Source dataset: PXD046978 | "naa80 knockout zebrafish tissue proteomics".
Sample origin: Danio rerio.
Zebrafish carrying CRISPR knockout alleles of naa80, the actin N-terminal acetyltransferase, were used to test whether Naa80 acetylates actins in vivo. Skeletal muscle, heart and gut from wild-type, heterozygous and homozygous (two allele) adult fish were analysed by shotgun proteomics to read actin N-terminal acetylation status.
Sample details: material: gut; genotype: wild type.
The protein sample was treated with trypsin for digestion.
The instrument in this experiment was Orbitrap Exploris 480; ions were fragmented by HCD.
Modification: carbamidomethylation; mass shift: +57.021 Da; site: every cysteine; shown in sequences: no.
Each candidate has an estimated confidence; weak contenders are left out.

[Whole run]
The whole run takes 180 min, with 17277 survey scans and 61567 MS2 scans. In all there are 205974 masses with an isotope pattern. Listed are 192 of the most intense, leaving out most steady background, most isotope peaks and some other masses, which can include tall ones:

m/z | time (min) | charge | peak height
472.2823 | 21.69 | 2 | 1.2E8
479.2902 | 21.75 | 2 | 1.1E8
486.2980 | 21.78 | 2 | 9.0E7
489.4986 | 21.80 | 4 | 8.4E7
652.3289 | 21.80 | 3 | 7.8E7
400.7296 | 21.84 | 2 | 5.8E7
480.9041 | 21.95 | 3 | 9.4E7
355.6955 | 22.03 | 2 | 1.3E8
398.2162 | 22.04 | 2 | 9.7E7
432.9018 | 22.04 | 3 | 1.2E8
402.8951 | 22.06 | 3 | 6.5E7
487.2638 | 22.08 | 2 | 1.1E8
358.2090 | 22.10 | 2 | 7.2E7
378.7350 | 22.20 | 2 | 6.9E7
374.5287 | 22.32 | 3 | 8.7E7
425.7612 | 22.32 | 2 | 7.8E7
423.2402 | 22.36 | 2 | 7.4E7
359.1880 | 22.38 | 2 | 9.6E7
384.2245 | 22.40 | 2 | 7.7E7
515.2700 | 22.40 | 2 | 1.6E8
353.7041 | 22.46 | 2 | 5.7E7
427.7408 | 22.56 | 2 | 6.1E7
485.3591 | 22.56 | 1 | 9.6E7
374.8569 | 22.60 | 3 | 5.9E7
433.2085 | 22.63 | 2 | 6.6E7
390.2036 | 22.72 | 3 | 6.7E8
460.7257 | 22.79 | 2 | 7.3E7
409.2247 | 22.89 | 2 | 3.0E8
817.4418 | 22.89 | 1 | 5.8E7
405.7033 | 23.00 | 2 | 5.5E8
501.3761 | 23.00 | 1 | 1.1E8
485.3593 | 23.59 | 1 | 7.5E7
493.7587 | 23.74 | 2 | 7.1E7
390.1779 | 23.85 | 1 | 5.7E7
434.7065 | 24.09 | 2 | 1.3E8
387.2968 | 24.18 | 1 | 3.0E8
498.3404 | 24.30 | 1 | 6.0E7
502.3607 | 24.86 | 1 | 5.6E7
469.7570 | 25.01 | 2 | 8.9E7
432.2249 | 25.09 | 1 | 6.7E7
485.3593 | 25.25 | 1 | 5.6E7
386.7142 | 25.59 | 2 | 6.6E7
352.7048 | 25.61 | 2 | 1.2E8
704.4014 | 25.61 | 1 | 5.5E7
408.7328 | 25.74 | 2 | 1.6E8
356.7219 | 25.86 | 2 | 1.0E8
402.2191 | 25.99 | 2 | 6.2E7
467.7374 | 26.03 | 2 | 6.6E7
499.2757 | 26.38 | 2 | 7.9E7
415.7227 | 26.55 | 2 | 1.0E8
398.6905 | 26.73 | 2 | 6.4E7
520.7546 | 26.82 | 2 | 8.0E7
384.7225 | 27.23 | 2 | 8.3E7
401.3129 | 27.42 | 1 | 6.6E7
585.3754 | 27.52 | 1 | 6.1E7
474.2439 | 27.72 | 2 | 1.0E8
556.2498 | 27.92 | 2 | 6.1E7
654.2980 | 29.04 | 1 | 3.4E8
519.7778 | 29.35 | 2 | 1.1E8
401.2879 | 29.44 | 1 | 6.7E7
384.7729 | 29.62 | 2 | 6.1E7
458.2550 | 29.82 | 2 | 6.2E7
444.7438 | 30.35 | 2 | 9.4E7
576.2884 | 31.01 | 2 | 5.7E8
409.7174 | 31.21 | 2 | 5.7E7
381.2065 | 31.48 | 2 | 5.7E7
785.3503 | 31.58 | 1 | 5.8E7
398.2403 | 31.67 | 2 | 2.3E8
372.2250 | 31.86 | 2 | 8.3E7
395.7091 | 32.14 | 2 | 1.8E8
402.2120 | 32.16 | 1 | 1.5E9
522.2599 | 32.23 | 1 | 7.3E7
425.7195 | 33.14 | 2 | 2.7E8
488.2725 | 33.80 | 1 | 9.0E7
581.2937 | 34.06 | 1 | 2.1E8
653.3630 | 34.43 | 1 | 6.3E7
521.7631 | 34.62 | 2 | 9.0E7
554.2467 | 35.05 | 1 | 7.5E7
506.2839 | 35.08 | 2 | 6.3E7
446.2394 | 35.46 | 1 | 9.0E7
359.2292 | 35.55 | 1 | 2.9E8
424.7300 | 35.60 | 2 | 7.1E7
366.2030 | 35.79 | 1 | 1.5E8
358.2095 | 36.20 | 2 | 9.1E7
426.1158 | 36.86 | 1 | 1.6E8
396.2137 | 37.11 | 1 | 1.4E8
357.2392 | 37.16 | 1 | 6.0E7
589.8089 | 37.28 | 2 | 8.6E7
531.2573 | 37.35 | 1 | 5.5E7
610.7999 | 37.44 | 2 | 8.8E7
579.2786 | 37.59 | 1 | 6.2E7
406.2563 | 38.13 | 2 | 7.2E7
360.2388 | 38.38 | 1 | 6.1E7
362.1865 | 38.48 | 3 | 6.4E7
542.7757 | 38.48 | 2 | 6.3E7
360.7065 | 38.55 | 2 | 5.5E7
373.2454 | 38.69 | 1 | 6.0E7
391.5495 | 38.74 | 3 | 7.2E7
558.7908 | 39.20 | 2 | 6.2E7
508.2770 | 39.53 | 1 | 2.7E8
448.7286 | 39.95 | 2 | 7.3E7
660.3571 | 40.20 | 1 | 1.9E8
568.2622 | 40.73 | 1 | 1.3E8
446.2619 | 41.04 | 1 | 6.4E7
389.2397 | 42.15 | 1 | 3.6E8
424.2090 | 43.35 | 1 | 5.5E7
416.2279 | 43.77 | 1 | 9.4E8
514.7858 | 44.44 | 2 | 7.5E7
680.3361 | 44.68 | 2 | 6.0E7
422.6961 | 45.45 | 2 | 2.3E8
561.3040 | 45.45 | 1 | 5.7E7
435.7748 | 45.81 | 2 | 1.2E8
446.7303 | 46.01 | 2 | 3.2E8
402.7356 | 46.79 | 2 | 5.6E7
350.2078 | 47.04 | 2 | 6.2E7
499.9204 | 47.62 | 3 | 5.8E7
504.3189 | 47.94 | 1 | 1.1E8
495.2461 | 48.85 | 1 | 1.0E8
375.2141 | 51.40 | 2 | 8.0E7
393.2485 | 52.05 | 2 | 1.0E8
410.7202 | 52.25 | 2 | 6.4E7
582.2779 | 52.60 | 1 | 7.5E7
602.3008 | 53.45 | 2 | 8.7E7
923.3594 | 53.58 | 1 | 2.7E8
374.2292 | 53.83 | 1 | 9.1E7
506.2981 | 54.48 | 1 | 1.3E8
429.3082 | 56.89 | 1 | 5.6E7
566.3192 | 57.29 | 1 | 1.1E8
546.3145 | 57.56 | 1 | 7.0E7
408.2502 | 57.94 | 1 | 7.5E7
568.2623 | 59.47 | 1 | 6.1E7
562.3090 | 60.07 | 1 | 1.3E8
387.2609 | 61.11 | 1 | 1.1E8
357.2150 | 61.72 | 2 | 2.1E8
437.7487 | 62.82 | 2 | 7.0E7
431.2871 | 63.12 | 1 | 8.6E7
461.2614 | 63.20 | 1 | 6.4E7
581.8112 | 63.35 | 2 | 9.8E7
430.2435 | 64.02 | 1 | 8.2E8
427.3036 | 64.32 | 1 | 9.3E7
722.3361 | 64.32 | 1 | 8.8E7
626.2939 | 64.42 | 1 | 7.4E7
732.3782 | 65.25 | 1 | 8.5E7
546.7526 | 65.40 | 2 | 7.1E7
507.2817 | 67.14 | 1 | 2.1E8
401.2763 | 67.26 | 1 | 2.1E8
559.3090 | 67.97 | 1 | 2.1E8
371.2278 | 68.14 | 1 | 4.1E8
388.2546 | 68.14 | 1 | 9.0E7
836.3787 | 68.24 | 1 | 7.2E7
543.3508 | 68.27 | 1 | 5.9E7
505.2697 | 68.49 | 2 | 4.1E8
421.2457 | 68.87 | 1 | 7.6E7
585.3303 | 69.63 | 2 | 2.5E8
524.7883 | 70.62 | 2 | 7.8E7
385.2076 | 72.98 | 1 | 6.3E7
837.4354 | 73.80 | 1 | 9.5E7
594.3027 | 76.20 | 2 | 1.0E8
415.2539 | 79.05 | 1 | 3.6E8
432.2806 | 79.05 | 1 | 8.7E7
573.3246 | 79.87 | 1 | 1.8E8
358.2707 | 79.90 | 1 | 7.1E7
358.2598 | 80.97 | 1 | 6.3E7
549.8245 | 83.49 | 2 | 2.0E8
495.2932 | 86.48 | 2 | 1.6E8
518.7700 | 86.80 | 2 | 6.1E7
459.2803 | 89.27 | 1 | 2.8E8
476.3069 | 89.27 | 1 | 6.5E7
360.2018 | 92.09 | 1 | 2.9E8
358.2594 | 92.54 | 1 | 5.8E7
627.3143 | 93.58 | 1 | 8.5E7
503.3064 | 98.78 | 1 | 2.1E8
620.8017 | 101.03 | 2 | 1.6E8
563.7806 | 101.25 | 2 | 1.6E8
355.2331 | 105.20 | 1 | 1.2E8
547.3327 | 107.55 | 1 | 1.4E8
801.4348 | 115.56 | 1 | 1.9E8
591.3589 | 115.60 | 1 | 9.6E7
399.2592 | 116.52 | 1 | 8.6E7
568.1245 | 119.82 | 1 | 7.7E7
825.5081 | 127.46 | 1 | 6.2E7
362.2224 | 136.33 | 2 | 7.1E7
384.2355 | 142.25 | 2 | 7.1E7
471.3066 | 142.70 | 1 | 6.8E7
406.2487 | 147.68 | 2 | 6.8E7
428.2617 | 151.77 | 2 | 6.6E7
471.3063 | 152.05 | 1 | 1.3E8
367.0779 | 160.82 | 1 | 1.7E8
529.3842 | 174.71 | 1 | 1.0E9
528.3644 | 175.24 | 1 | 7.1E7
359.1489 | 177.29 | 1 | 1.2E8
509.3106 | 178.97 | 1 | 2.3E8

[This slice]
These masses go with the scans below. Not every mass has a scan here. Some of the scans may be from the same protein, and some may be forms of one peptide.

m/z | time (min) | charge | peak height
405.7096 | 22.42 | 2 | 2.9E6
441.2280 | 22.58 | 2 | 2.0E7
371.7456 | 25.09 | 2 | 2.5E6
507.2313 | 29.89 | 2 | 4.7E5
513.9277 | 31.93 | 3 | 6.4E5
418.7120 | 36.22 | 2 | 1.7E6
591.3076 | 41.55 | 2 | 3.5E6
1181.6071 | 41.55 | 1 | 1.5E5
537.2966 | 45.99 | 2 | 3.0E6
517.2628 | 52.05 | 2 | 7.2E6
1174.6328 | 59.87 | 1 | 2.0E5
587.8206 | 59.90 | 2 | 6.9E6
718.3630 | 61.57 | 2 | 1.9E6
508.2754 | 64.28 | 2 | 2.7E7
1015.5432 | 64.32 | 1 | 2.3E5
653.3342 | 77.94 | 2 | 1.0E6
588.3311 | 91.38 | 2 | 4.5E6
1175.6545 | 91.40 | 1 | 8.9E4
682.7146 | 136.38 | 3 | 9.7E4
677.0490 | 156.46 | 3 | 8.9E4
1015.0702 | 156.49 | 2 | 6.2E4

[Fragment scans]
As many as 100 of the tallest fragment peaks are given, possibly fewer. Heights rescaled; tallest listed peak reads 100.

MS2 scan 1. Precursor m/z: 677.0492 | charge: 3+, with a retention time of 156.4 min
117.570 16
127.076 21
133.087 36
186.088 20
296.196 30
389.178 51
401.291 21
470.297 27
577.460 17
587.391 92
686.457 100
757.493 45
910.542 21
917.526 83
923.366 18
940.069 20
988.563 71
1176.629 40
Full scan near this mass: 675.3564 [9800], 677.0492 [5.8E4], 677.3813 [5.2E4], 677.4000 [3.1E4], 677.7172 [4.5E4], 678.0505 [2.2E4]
Explained peaks: 186.088: GQ internal; 296.196: b3-H2O; 401.291: y3; 470.297: b5; 587.391: y5; 686.457: y6; 757.493: y7; 910.542: b10; 917.526: y8; 988.563: y9; 1176.629: y11
Call: VTIVGVGQVGMACAVSVLLR
P(correct): 90%

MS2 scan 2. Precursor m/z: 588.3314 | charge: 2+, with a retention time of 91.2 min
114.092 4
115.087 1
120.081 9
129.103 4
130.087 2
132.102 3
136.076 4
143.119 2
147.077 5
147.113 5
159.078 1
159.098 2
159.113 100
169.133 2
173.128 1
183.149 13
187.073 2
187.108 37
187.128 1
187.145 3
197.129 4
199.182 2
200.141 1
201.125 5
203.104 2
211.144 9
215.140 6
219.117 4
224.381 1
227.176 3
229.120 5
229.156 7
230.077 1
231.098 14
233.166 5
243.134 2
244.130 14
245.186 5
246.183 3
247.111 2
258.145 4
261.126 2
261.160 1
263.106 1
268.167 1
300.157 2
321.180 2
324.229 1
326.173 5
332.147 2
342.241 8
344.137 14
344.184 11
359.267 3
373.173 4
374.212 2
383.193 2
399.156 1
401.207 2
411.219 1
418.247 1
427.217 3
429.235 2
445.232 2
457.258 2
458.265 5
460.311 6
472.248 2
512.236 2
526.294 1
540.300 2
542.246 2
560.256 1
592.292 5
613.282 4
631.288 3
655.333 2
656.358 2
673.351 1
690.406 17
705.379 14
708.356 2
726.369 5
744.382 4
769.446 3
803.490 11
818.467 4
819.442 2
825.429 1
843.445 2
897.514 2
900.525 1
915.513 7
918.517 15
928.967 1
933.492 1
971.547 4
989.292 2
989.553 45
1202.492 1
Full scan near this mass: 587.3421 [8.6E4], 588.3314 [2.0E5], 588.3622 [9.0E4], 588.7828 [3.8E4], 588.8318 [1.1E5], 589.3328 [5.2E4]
Explained peaks: 129.103: y1-H2O; 130.087: y1-NH3; 147.113: y1; 159.078: AD-CO internal; 159.113: a2; 187.073: AD internal; 187.108: b2; 187.145: LT-CO internal; 197.129: LT-H2O internal; 201.125: DL-CO internal; 203.104: TE-CO internal; 215.140: LT internal; 229.120: DL internal; 229.156: y2-NH3; 231.098: TE internal; 246.183: y2; 258.145: b3; 300.157: ADL internal; 326.173: LTE-H2O internal; 332.147: TET internal; 342.241: y3-NH3; 344.184: LTE internal; 359.267: y3; 373.173: b4; 401.207: ADLT internal; 445.232: LTET internal; 460.311: y4; 690.406: y6; 803.490: y7; 918.517: y8; 971.547: y9-H2O; 989.553: y9
Call: SVADLTETLVK
P(correct): 99%

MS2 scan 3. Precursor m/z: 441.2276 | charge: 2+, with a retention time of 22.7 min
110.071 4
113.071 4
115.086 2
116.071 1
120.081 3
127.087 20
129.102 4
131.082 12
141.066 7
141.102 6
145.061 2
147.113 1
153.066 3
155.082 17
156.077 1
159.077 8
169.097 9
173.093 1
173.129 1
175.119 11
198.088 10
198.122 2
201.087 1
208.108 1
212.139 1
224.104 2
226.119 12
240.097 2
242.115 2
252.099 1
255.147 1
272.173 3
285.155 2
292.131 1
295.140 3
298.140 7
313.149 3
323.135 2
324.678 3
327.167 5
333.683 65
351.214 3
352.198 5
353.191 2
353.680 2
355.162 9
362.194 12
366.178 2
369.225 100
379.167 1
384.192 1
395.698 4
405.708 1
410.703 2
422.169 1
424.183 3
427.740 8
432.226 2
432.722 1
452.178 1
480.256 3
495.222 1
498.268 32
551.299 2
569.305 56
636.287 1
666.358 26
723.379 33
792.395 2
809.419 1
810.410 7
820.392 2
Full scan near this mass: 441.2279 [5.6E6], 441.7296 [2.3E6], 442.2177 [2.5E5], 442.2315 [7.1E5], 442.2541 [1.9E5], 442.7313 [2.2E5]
Explained peaks: 127.087: GP-CO internal; 131.082: a2; 141.066: b2-H2O; 141.102: PA-CO internal; 145.061: SG internal; 155.082: GP internal; 159.077: b2; 169.097: PA internal; 173.093: AE-CO internal; 175.119: y1; 198.088: b3-H2O; 201.087: AE internal; 224.104: SGP-H2O internal; 226.119: GPA internal; 242.115: SGP internal; 255.147: y2-NH3; 272.173: y2; 285.155: y5²⁺; 295.140: b4-H2O; 298.140: PAE internal; 313.149: b4; 324.678: y6-H2O²⁺; 333.683: y6²⁺; 351.214: y3-H2O; 352.198: y3-NH3; 353.191: y7-H2O²⁺; 353.680: y7-NH3²⁺; 355.162: GPAE internal; 362.194: y7²⁺; 366.178: b5-H2O; 369.225: y3; 384.192: b5; 405.708: y8²⁺; 432.226: parent-H2O²⁺; 480.256: y4-H2O; 495.222: b6-H2O; 498.268: y4; 551.299: y5-H2O; 569.305: y5; 666.358: y6; 723.379: y7; 792.395: y8-H2O; 810.410: y8
Call: ASGPAEPPR
P(correct): 99%

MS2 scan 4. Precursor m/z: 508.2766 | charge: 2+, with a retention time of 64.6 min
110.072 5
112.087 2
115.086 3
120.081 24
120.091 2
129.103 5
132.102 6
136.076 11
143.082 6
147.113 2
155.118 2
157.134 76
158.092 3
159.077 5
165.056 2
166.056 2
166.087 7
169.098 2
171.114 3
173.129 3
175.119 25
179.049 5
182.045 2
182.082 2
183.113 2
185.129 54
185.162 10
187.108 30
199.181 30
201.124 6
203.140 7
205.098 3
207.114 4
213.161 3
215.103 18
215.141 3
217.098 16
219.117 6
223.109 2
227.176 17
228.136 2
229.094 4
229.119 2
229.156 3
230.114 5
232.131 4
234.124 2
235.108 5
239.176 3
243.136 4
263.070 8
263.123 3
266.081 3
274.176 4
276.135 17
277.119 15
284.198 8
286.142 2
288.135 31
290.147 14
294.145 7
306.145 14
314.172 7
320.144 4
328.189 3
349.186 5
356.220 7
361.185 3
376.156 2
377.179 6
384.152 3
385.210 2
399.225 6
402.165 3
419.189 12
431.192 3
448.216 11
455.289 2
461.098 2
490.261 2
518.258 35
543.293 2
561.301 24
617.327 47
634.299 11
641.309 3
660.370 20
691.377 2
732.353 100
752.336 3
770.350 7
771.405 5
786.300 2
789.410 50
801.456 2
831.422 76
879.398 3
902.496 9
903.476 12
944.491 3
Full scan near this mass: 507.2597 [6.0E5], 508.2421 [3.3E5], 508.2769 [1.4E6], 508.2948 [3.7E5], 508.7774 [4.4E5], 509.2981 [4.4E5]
Explained peaks: 112.087: imm. R-NH3; 157.134: a2; 158.092: y1-NH3; 175.119: y1; 185.129: b2; 187.108: VD-CO internal; 201.124: VE-CO internal; 213.161: LV internal; 215.103: VD internal; 229.119: VE internal; 284.198: b3; 290.147: y2; 314.172: VDV internal; 328.189: LVD internal; 399.225: b4; 402.165: y3-NH3; 419.189: y3; 518.258: y4; 617.327: y5; 732.353: y6; 831.422: y7
Call: ALVDVVEDR
P(correct): 99%

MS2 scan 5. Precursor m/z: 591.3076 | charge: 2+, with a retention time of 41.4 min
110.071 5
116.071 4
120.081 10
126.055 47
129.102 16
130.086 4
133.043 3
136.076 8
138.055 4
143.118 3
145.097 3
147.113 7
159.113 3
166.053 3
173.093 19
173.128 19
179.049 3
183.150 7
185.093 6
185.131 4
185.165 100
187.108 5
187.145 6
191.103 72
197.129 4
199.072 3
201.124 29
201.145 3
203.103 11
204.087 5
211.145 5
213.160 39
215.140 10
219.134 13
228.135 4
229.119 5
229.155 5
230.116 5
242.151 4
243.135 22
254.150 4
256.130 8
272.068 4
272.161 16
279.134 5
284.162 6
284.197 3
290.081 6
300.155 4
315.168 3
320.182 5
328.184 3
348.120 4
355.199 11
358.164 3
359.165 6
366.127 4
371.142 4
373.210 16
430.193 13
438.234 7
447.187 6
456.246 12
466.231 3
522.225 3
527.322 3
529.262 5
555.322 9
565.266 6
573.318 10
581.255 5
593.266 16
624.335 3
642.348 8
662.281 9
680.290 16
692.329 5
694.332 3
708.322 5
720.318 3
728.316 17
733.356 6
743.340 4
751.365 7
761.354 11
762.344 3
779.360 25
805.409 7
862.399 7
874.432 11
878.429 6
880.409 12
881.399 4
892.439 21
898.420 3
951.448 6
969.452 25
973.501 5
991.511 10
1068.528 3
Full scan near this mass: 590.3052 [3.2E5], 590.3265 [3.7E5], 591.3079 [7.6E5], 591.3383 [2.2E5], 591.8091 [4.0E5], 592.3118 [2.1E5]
Explained peaks: 136.076: imm. Y; 173.093: y2-H2O; 185.165: a2; 191.103: y2; 213.160: b2; 272.161: y3-H2O; 284.197: b3; 315.168: ADK internal; 348.120: DYS-H2O internal; 366.127: DYS internal; 430.193: ADKD internal; 527.322: b5; 624.335: b6-H2O; 642.348: b6; 805.409: b7; 874.432: b8-H2O; 880.409: y8-H2O; 892.439: b8; 898.420: y8; 951.448: y9-H2O; 969.452: y9; 973.501: b9-H2O; 991.511: b9; 1068.528: y10
Call: IVADKDYSVTA
P(correct): 99%

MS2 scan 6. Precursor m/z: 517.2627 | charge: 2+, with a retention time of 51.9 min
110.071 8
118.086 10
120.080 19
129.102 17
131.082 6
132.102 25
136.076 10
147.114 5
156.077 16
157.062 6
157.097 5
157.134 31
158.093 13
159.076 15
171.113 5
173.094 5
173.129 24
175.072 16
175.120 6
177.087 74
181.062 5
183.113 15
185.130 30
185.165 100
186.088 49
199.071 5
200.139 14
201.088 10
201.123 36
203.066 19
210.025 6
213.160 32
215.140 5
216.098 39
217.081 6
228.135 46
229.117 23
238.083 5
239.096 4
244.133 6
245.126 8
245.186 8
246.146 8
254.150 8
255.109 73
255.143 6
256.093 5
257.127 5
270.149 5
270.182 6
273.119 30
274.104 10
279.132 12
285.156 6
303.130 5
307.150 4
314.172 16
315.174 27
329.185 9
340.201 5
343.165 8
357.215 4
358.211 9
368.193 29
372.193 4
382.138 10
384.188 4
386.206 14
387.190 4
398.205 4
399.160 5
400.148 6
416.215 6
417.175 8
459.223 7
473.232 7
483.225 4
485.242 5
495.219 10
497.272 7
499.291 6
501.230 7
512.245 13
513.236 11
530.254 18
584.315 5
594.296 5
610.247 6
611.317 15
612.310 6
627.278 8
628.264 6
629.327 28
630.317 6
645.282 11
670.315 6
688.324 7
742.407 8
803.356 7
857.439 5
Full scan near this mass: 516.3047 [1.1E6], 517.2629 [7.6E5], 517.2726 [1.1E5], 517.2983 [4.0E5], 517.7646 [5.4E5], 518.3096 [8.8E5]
Explained peaks: 159.076: y2-H2O; 177.087: y2; 185.165: a2; 213.160: b2; 255.109: GTN-H2O internal; 270.182: b3; 273.119: GTN internal; 274.104: y3-H2O; 303.130: GSGT internal; 329.185: TNL internal; 357.215: b4; 386.206: GTNL internal; 387.190: y4-H2O; 497.272: b6-H2O; 501.230: y5-H2O; 611.317: b7-H2O; 629.327: b7; 742.407: b8; 803.356: y9-H2O; 857.439: b9
Call: VIGSGTNLDSA
P(correct): 99%

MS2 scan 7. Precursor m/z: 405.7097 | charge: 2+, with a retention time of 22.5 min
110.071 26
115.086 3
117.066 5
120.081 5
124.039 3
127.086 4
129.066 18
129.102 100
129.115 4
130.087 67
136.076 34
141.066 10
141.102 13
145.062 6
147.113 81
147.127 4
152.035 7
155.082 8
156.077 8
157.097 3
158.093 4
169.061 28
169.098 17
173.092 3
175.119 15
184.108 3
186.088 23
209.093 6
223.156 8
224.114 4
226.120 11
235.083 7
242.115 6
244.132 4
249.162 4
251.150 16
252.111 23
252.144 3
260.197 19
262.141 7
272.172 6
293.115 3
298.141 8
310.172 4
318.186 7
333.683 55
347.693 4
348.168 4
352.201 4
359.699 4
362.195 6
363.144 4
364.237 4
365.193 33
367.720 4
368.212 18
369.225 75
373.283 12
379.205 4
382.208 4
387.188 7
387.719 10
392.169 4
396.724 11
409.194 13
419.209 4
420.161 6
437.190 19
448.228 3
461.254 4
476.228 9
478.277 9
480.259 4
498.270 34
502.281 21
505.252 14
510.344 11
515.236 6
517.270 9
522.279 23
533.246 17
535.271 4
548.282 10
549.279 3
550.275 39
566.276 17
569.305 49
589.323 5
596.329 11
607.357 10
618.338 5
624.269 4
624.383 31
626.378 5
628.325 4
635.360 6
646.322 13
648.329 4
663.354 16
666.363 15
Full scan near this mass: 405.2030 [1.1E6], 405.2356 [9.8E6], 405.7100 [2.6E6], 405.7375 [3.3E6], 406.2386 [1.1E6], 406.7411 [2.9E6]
Compared with scan 3, this peptide measures about 71.04 Da lighter. Shared peaks include that scan's y1, y2, y3, y4, y5, y6, y6²⁺ and y7²⁺. Shifted by that mass: that scan's b4 to 242.115 (b3 here).
Explained peaks: 117.066: a2; 129.115: imm. R; 145.062: b2; 158.093: y1-NH3; 175.119: y1; 226.120: GPA internal; 242.115: b3; 272.172: y2; 298.141: PAE internal; 333.683: y6²⁺; 352.201: y3-NH3; 362.195: y7²⁺; 369.225: y3; 480.259: y4-H2O; 498.270: y4; 569.305: y5; 666.363: y6
Call: SGPAEPPR
P(correct): 99%

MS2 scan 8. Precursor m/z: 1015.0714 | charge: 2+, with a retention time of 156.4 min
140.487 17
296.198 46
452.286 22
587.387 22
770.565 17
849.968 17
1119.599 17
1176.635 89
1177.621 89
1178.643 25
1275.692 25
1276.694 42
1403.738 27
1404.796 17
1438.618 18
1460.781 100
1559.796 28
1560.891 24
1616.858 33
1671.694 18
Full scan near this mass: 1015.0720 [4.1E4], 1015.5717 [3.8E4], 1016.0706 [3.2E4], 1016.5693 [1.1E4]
Explained peaks: 296.198: b3-H2O; 452.286: b5-H2O; 587.387: y5; 1119.599: y10; 1176.635: y11; 1275.692: y12; 1403.738: y13; 1460.781: y14; 1616.858: y16
Call: VTIVGVGQVGMACAVSVLLR
P(correct): 90%

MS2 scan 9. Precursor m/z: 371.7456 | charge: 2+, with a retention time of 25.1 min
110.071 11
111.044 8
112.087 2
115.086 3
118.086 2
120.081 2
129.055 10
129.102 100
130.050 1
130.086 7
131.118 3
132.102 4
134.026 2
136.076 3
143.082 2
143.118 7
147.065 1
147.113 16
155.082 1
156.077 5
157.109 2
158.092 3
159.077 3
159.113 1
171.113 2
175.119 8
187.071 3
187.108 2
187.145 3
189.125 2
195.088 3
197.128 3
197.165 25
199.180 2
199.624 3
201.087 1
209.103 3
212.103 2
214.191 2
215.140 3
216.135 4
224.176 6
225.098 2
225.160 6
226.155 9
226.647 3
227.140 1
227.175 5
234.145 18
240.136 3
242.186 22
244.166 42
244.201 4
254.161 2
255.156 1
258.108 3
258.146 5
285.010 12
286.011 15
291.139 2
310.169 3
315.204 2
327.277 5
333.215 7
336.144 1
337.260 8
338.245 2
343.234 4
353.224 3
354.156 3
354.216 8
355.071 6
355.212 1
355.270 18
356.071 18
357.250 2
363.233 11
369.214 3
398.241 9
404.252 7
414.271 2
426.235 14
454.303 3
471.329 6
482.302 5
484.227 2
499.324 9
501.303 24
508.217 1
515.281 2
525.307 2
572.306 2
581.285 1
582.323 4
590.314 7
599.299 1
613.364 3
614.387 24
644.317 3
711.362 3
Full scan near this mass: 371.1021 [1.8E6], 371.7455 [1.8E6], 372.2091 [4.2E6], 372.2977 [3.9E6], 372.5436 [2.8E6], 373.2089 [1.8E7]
Explained peaks: 129.102: y1-H2O; 130.086: y1-NH3; 147.113: y1; 214.191: a2; 224.176: b2-H2O; 225.160: b2-NH3; 226.155: y2-H2O; 227.140: y2-NH3; 240.136: LSG-H2O internal; 242.186: b2; 244.166: y2; 258.146: LSG internal; 357.250: y3; 363.233: parent-NH3²⁺; 369.214: b4-NH3; 414.271: y4; 471.329: a5; 482.302: b5-NH3; 499.324: b5; 501.303: y5; 614.387: y6
Call: KLSGLPK
P(correct): 99%

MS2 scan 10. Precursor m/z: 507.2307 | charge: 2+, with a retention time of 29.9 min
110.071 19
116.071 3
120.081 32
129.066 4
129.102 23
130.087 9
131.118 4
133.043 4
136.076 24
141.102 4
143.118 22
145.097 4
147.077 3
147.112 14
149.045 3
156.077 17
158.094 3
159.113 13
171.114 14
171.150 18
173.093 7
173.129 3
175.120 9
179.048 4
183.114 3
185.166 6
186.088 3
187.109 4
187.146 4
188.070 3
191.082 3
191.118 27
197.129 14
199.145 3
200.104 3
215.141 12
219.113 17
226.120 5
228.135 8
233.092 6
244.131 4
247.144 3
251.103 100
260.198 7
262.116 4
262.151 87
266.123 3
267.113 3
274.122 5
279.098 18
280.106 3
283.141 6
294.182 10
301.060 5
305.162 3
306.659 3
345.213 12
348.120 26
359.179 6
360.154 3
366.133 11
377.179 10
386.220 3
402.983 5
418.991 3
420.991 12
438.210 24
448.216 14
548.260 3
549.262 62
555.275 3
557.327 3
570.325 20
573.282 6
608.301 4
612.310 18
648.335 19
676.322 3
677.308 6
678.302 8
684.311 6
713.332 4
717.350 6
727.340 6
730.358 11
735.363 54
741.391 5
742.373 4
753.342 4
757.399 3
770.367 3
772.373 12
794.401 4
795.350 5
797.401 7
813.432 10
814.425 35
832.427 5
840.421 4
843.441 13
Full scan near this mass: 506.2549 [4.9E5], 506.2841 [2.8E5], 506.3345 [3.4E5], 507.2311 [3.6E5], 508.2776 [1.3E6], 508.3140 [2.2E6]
Explained peaks: 136.076: imm. Y; 145.097: TA-CO internal; 158.094: y1-NH3; 159.113: SV-CO internal; 173.093: TA internal; 175.120: y1; 187.109: SV internal; 251.103: a2; 262.151: y2; 279.098: b2; 348.120: b3-H2O; 359.179: y7-H2O²⁺; 360.154: y3-NH3; 366.133: b3; 377.179: y3; 448.216: y4; 549.262: y5; 648.335: y6; 717.350: y7-H2O; 735.363: y7
Call: DYSVTAN[Deamidated]SR
P(correct): 99%

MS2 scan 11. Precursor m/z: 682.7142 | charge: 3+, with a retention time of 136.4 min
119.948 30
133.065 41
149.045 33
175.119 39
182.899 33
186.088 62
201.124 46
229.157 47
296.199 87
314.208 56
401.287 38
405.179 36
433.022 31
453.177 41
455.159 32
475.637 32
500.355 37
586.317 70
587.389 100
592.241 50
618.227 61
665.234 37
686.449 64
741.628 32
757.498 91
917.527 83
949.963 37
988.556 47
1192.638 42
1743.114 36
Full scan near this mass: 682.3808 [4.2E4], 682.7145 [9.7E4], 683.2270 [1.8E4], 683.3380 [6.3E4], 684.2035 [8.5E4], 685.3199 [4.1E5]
Explained peaks: 175.119: y1; 186.088: GQ internal; 201.124: b2; 296.199: b3-H2O; 314.208: b3; 401.287: y3; 500.355: y4; 587.389: y5; 686.449: y6; 757.498: y7; 917.527: y8; 988.556: y9; 1192.638: y11
Call: VTIVGVGQVGM[Oxidation]ACAVSVLLR isolated at M+1
P(correct): 99%

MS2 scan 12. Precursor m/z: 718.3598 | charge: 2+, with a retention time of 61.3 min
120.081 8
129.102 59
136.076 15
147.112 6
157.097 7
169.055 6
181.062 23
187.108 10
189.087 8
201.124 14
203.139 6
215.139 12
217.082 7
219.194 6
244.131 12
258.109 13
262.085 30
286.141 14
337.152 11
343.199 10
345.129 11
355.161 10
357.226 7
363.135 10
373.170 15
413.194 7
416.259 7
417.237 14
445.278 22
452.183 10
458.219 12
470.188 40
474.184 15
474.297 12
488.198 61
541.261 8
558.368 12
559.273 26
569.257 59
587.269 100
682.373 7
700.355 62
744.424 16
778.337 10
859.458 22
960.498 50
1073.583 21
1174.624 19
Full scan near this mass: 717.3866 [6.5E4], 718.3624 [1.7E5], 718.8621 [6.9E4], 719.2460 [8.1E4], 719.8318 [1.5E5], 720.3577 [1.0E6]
Explained peaks: 129.102: y1-H2O; 147.112: y1; 262.085: b2; 345.129: b3-H2O; 363.135: b3; 445.278: y4; 558.368: y5; 744.424: y7; 859.458: y8; 960.498: y9; 1073.583: y10; 1174.624: y11
Call: NM[Oxidation]TLTDGEIGQLK
P(correct): 99%

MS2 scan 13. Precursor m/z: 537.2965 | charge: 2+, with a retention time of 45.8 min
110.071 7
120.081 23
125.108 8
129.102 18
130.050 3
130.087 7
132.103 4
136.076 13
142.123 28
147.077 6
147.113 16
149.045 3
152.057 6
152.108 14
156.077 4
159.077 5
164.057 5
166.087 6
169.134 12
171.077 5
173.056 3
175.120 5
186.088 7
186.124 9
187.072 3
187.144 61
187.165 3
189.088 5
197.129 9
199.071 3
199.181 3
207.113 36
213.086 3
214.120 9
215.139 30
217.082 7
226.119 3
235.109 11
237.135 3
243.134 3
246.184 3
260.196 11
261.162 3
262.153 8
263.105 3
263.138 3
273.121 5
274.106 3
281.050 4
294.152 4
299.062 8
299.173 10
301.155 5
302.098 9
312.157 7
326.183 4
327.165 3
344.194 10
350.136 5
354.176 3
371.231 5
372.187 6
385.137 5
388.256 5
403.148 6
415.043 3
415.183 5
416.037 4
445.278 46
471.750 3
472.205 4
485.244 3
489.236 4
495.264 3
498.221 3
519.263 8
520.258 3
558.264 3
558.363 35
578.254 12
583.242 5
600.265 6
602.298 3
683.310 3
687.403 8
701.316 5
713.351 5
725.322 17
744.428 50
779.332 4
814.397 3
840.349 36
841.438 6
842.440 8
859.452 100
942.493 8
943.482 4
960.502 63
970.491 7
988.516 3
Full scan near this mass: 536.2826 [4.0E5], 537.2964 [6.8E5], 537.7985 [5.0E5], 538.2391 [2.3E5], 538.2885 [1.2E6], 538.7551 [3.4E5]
Compared with scan 12, the neutral mass is about 362.13 Da lighter. Recurring here: scan 12's y1, y4, y5, y7, y8 and y9.
Explained peaks: 129.102: y1-H2O; 130.087: y1-NH3; 147.113: y1; 159.077: GE-CO internal; 173.056: DG internal; 186.088: GQ internal; 187.072: GE internal; 187.144: a2; 189.088: TD-CO internal; 197.129: b2-H2O; 199.071: TD-H2O internal; 215.139: b2; 217.082: TD internal; 243.134: EI internal; 260.196: y2; 274.106: TDG internal; 299.173: IGQ internal; 302.098: DGE internal; 312.157: b3-H2O; 371.231: y3-NH3; 388.256: y3; 403.148: TDGE internal; 415.183: DGEI internal; 445.278: y4; 471.750: y9-H2O²⁺; 498.221: b5-H2O; 558.363: y5; 687.403: y6; 744.428: y7; 814.397: b8; 841.438: y8-H2O; 859.452: y8; 942.493: y9-H2O; 943.482: y9-NH3; 960.502: y9
Call: LTDGEIGQLK
P(correct): 99%

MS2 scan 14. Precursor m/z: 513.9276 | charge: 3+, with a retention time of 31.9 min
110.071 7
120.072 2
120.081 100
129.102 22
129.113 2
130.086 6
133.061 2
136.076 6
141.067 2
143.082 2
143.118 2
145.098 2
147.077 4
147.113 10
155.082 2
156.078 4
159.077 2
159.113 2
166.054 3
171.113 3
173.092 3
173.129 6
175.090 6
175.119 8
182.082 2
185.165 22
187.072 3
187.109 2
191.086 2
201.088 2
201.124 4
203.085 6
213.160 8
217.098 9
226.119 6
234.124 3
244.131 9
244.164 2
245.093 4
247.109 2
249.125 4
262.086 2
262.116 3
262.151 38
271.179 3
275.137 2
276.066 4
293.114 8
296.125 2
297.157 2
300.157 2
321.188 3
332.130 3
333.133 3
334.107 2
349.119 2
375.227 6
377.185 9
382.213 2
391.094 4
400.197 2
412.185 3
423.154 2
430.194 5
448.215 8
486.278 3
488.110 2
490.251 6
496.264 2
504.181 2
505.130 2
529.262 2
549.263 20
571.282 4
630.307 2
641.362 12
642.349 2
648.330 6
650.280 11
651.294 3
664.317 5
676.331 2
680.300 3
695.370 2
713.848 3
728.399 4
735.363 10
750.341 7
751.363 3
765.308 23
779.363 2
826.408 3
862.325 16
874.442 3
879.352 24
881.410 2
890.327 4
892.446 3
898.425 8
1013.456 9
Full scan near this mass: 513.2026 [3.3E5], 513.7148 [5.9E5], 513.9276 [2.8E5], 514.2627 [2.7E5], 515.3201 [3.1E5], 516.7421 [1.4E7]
Compared with scan 10, this peptide measures about 526.31 Da heavier. Recurring here: scan 10's y1, y2, y3, y4, y5, y6 and y7. Moved by the same mass: that scan's b3 to 892.446 (b8 here).
Explained peaks: 129.113: imm. R; 136.076: imm. Y; 175.119: y1; 185.165: a2; 213.160: b2; 262.151: y2; 275.137: y5²⁺; 377.185: y3; 430.194: ADKD internal; 448.215: y4; 496.264: b9²⁺; 549.263: y5; 571.282: y10²⁺; 642.349: b6; 648.330: y6; 664.317: y12²⁺; 713.848: y13²⁺; 735.363: y7; 874.442: b8-H2O; 881.410: y8-NH3; 892.446: b8; 898.425: y8; 1013.456: y9
Call: IVADKDYSVTAN[Deamidated]SR
P(correct): 99%

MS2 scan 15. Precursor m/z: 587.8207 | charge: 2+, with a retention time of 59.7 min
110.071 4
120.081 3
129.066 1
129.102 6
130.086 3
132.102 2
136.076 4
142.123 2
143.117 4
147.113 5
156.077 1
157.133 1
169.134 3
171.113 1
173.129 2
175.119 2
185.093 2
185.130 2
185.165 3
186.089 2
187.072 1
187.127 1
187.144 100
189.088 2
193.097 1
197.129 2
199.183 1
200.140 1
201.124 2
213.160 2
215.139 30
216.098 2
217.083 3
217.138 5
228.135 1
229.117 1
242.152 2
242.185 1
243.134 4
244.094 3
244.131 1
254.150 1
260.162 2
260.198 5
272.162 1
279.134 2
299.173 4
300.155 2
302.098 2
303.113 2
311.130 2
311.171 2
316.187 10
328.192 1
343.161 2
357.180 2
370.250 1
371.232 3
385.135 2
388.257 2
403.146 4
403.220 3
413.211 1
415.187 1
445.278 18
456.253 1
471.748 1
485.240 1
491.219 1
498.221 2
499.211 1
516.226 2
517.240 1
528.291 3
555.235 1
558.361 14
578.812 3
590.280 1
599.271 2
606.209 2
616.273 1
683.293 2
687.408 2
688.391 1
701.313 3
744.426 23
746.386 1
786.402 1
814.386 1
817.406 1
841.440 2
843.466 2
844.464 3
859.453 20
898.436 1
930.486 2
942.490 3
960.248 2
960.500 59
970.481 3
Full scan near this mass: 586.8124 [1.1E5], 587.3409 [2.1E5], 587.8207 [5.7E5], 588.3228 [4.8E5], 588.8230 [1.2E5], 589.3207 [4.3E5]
Against scan 13, this peptide measures about 101.05 Da heavier. Recurring here: scan 13's y2, y3, y4, y5, y6, y7, y8 and y9. Shifted by that mass: that scan's b2 to 316.187 (b3 here).
Explained peaks: 129.102: y1-H2O; 130.086: y1-NH3; 143.117: IG-CO internal; 147.113: y1; 171.113: IG internal; 186.089: GQ internal; 187.072: GE internal; 187.144: a2; 189.088: TD-CO internal; 197.129: b2-H2O; 215.139: b2; 217.083: TD internal; 242.152: QL internal; 242.185: y2-H2O; 243.134: EI internal; 260.198: y2; 299.173: IGQ internal; 300.155: GEI internal; 302.098: DGE internal; 316.187: b3; 357.180: GEIG internal; 371.232: y3-NH3; 388.257: y3; 403.146: TDGE internal; 445.278: y4; 471.748: y9-H2O²⁺; 528.291: y10-H2O²⁺; 558.361: y5; 578.812: parent-H2O²⁺; 599.271: b6-H2O; 687.408: y6; 744.426: y7; 841.440: y8-H2O; 859.453: y8; 942.490: y9-H2O; 960.500: y9
Call: TLTDGEIGQLK
P(correct): 99%

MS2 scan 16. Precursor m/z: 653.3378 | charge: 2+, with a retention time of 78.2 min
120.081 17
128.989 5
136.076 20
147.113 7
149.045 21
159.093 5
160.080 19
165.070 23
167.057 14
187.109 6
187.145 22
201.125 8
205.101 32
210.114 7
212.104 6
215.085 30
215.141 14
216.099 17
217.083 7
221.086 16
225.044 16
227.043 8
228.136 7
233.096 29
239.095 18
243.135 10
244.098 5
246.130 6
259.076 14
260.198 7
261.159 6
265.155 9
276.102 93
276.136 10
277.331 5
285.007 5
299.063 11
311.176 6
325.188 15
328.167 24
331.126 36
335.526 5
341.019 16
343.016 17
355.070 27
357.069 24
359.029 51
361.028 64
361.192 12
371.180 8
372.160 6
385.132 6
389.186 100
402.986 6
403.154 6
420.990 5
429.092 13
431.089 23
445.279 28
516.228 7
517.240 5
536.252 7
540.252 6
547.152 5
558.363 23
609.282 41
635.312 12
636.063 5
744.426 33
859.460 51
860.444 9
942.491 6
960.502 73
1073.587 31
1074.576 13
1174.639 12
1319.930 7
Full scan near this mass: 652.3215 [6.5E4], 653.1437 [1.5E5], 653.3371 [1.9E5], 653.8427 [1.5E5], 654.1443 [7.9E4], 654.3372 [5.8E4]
Against scan 15, this peptide measures about 131.03 Da heavier. Recurring here: that scan's y1, y2, y4, y5, y7, y8 and y9.
Explained peaks: 147.113: y1; 205.101: a2; 215.085: b2-H2O; 233.096: b2; 260.198: y2; 328.167: b3-H2O; 445.279: y4; 558.363: y5; 744.426: y7; 859.460: y8; 942.491: y9-H2O; 960.502: y9; 1073.587: y10; 1174.639: y11
Call: MTLTDGEIGQLK
P(correct): 90%

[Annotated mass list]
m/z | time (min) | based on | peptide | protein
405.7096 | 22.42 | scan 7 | SGPAEPPR | ldhba
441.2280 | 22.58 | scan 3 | ASGPAEPPR | ldhba
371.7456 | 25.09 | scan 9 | KLSGLPK | ldhba (or a close relative)
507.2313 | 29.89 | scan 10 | DYSVTAN[Deamidated]SR | ldhba (or a close relative)
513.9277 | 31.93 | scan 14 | IVADKDYSVTAN[Deamidated]SR | ldhba
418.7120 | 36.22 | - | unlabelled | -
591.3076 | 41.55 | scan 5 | IVADKDYSVTA | ldhba (or a close relative)
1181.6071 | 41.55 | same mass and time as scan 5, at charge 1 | IVADKDYSVTA | ldhba (or a close relative)
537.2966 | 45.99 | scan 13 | LTDGEIGQLK | ldhba
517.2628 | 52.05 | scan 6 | VIGSGTNLDSA | ldhba (or a close relative)
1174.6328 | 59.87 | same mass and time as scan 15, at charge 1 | TLTDGEIGQLK | ldhba
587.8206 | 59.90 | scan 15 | TLTDGEIGQLK | ldhba
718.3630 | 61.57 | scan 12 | NM[Oxidation]TLTDGEIGQLK | ldhba
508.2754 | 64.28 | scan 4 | ALVDVVEDR | ldhba
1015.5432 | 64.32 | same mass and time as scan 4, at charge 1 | ALVDVVEDR | ldhba
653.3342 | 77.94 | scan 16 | MTLTDGEIGQLK | ldhba
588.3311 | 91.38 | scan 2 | SVADLTETLVK | ldhba
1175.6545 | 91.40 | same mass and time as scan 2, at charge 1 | SVADLTETLVK | ldhba
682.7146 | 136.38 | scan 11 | VTIVGVGQVGM[Oxidation]ACAVSVLLR isolated at M+1 | ldhba
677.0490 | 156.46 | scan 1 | VTIVGVGQVGMACAVSVLLR | ldhba
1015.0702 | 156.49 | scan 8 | VTIVGVGQVGMACAVSVLLR | ldhba

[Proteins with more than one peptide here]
- Scans 1, 2, 3, 4, 5, 6, 7, 8, 9, 10, 11, 12, 13, 14, 15 and 16: 14 peptides of L-lactate dehydrogenase B-A chain (ldhba, Q9PVK4). These scans cover residues 13-21, 24-43, 50-58, 78-91, 150-156, 159-169, 256-266 and 306-318 of its 334 residues. 4 of the peptides could also come from a close relative.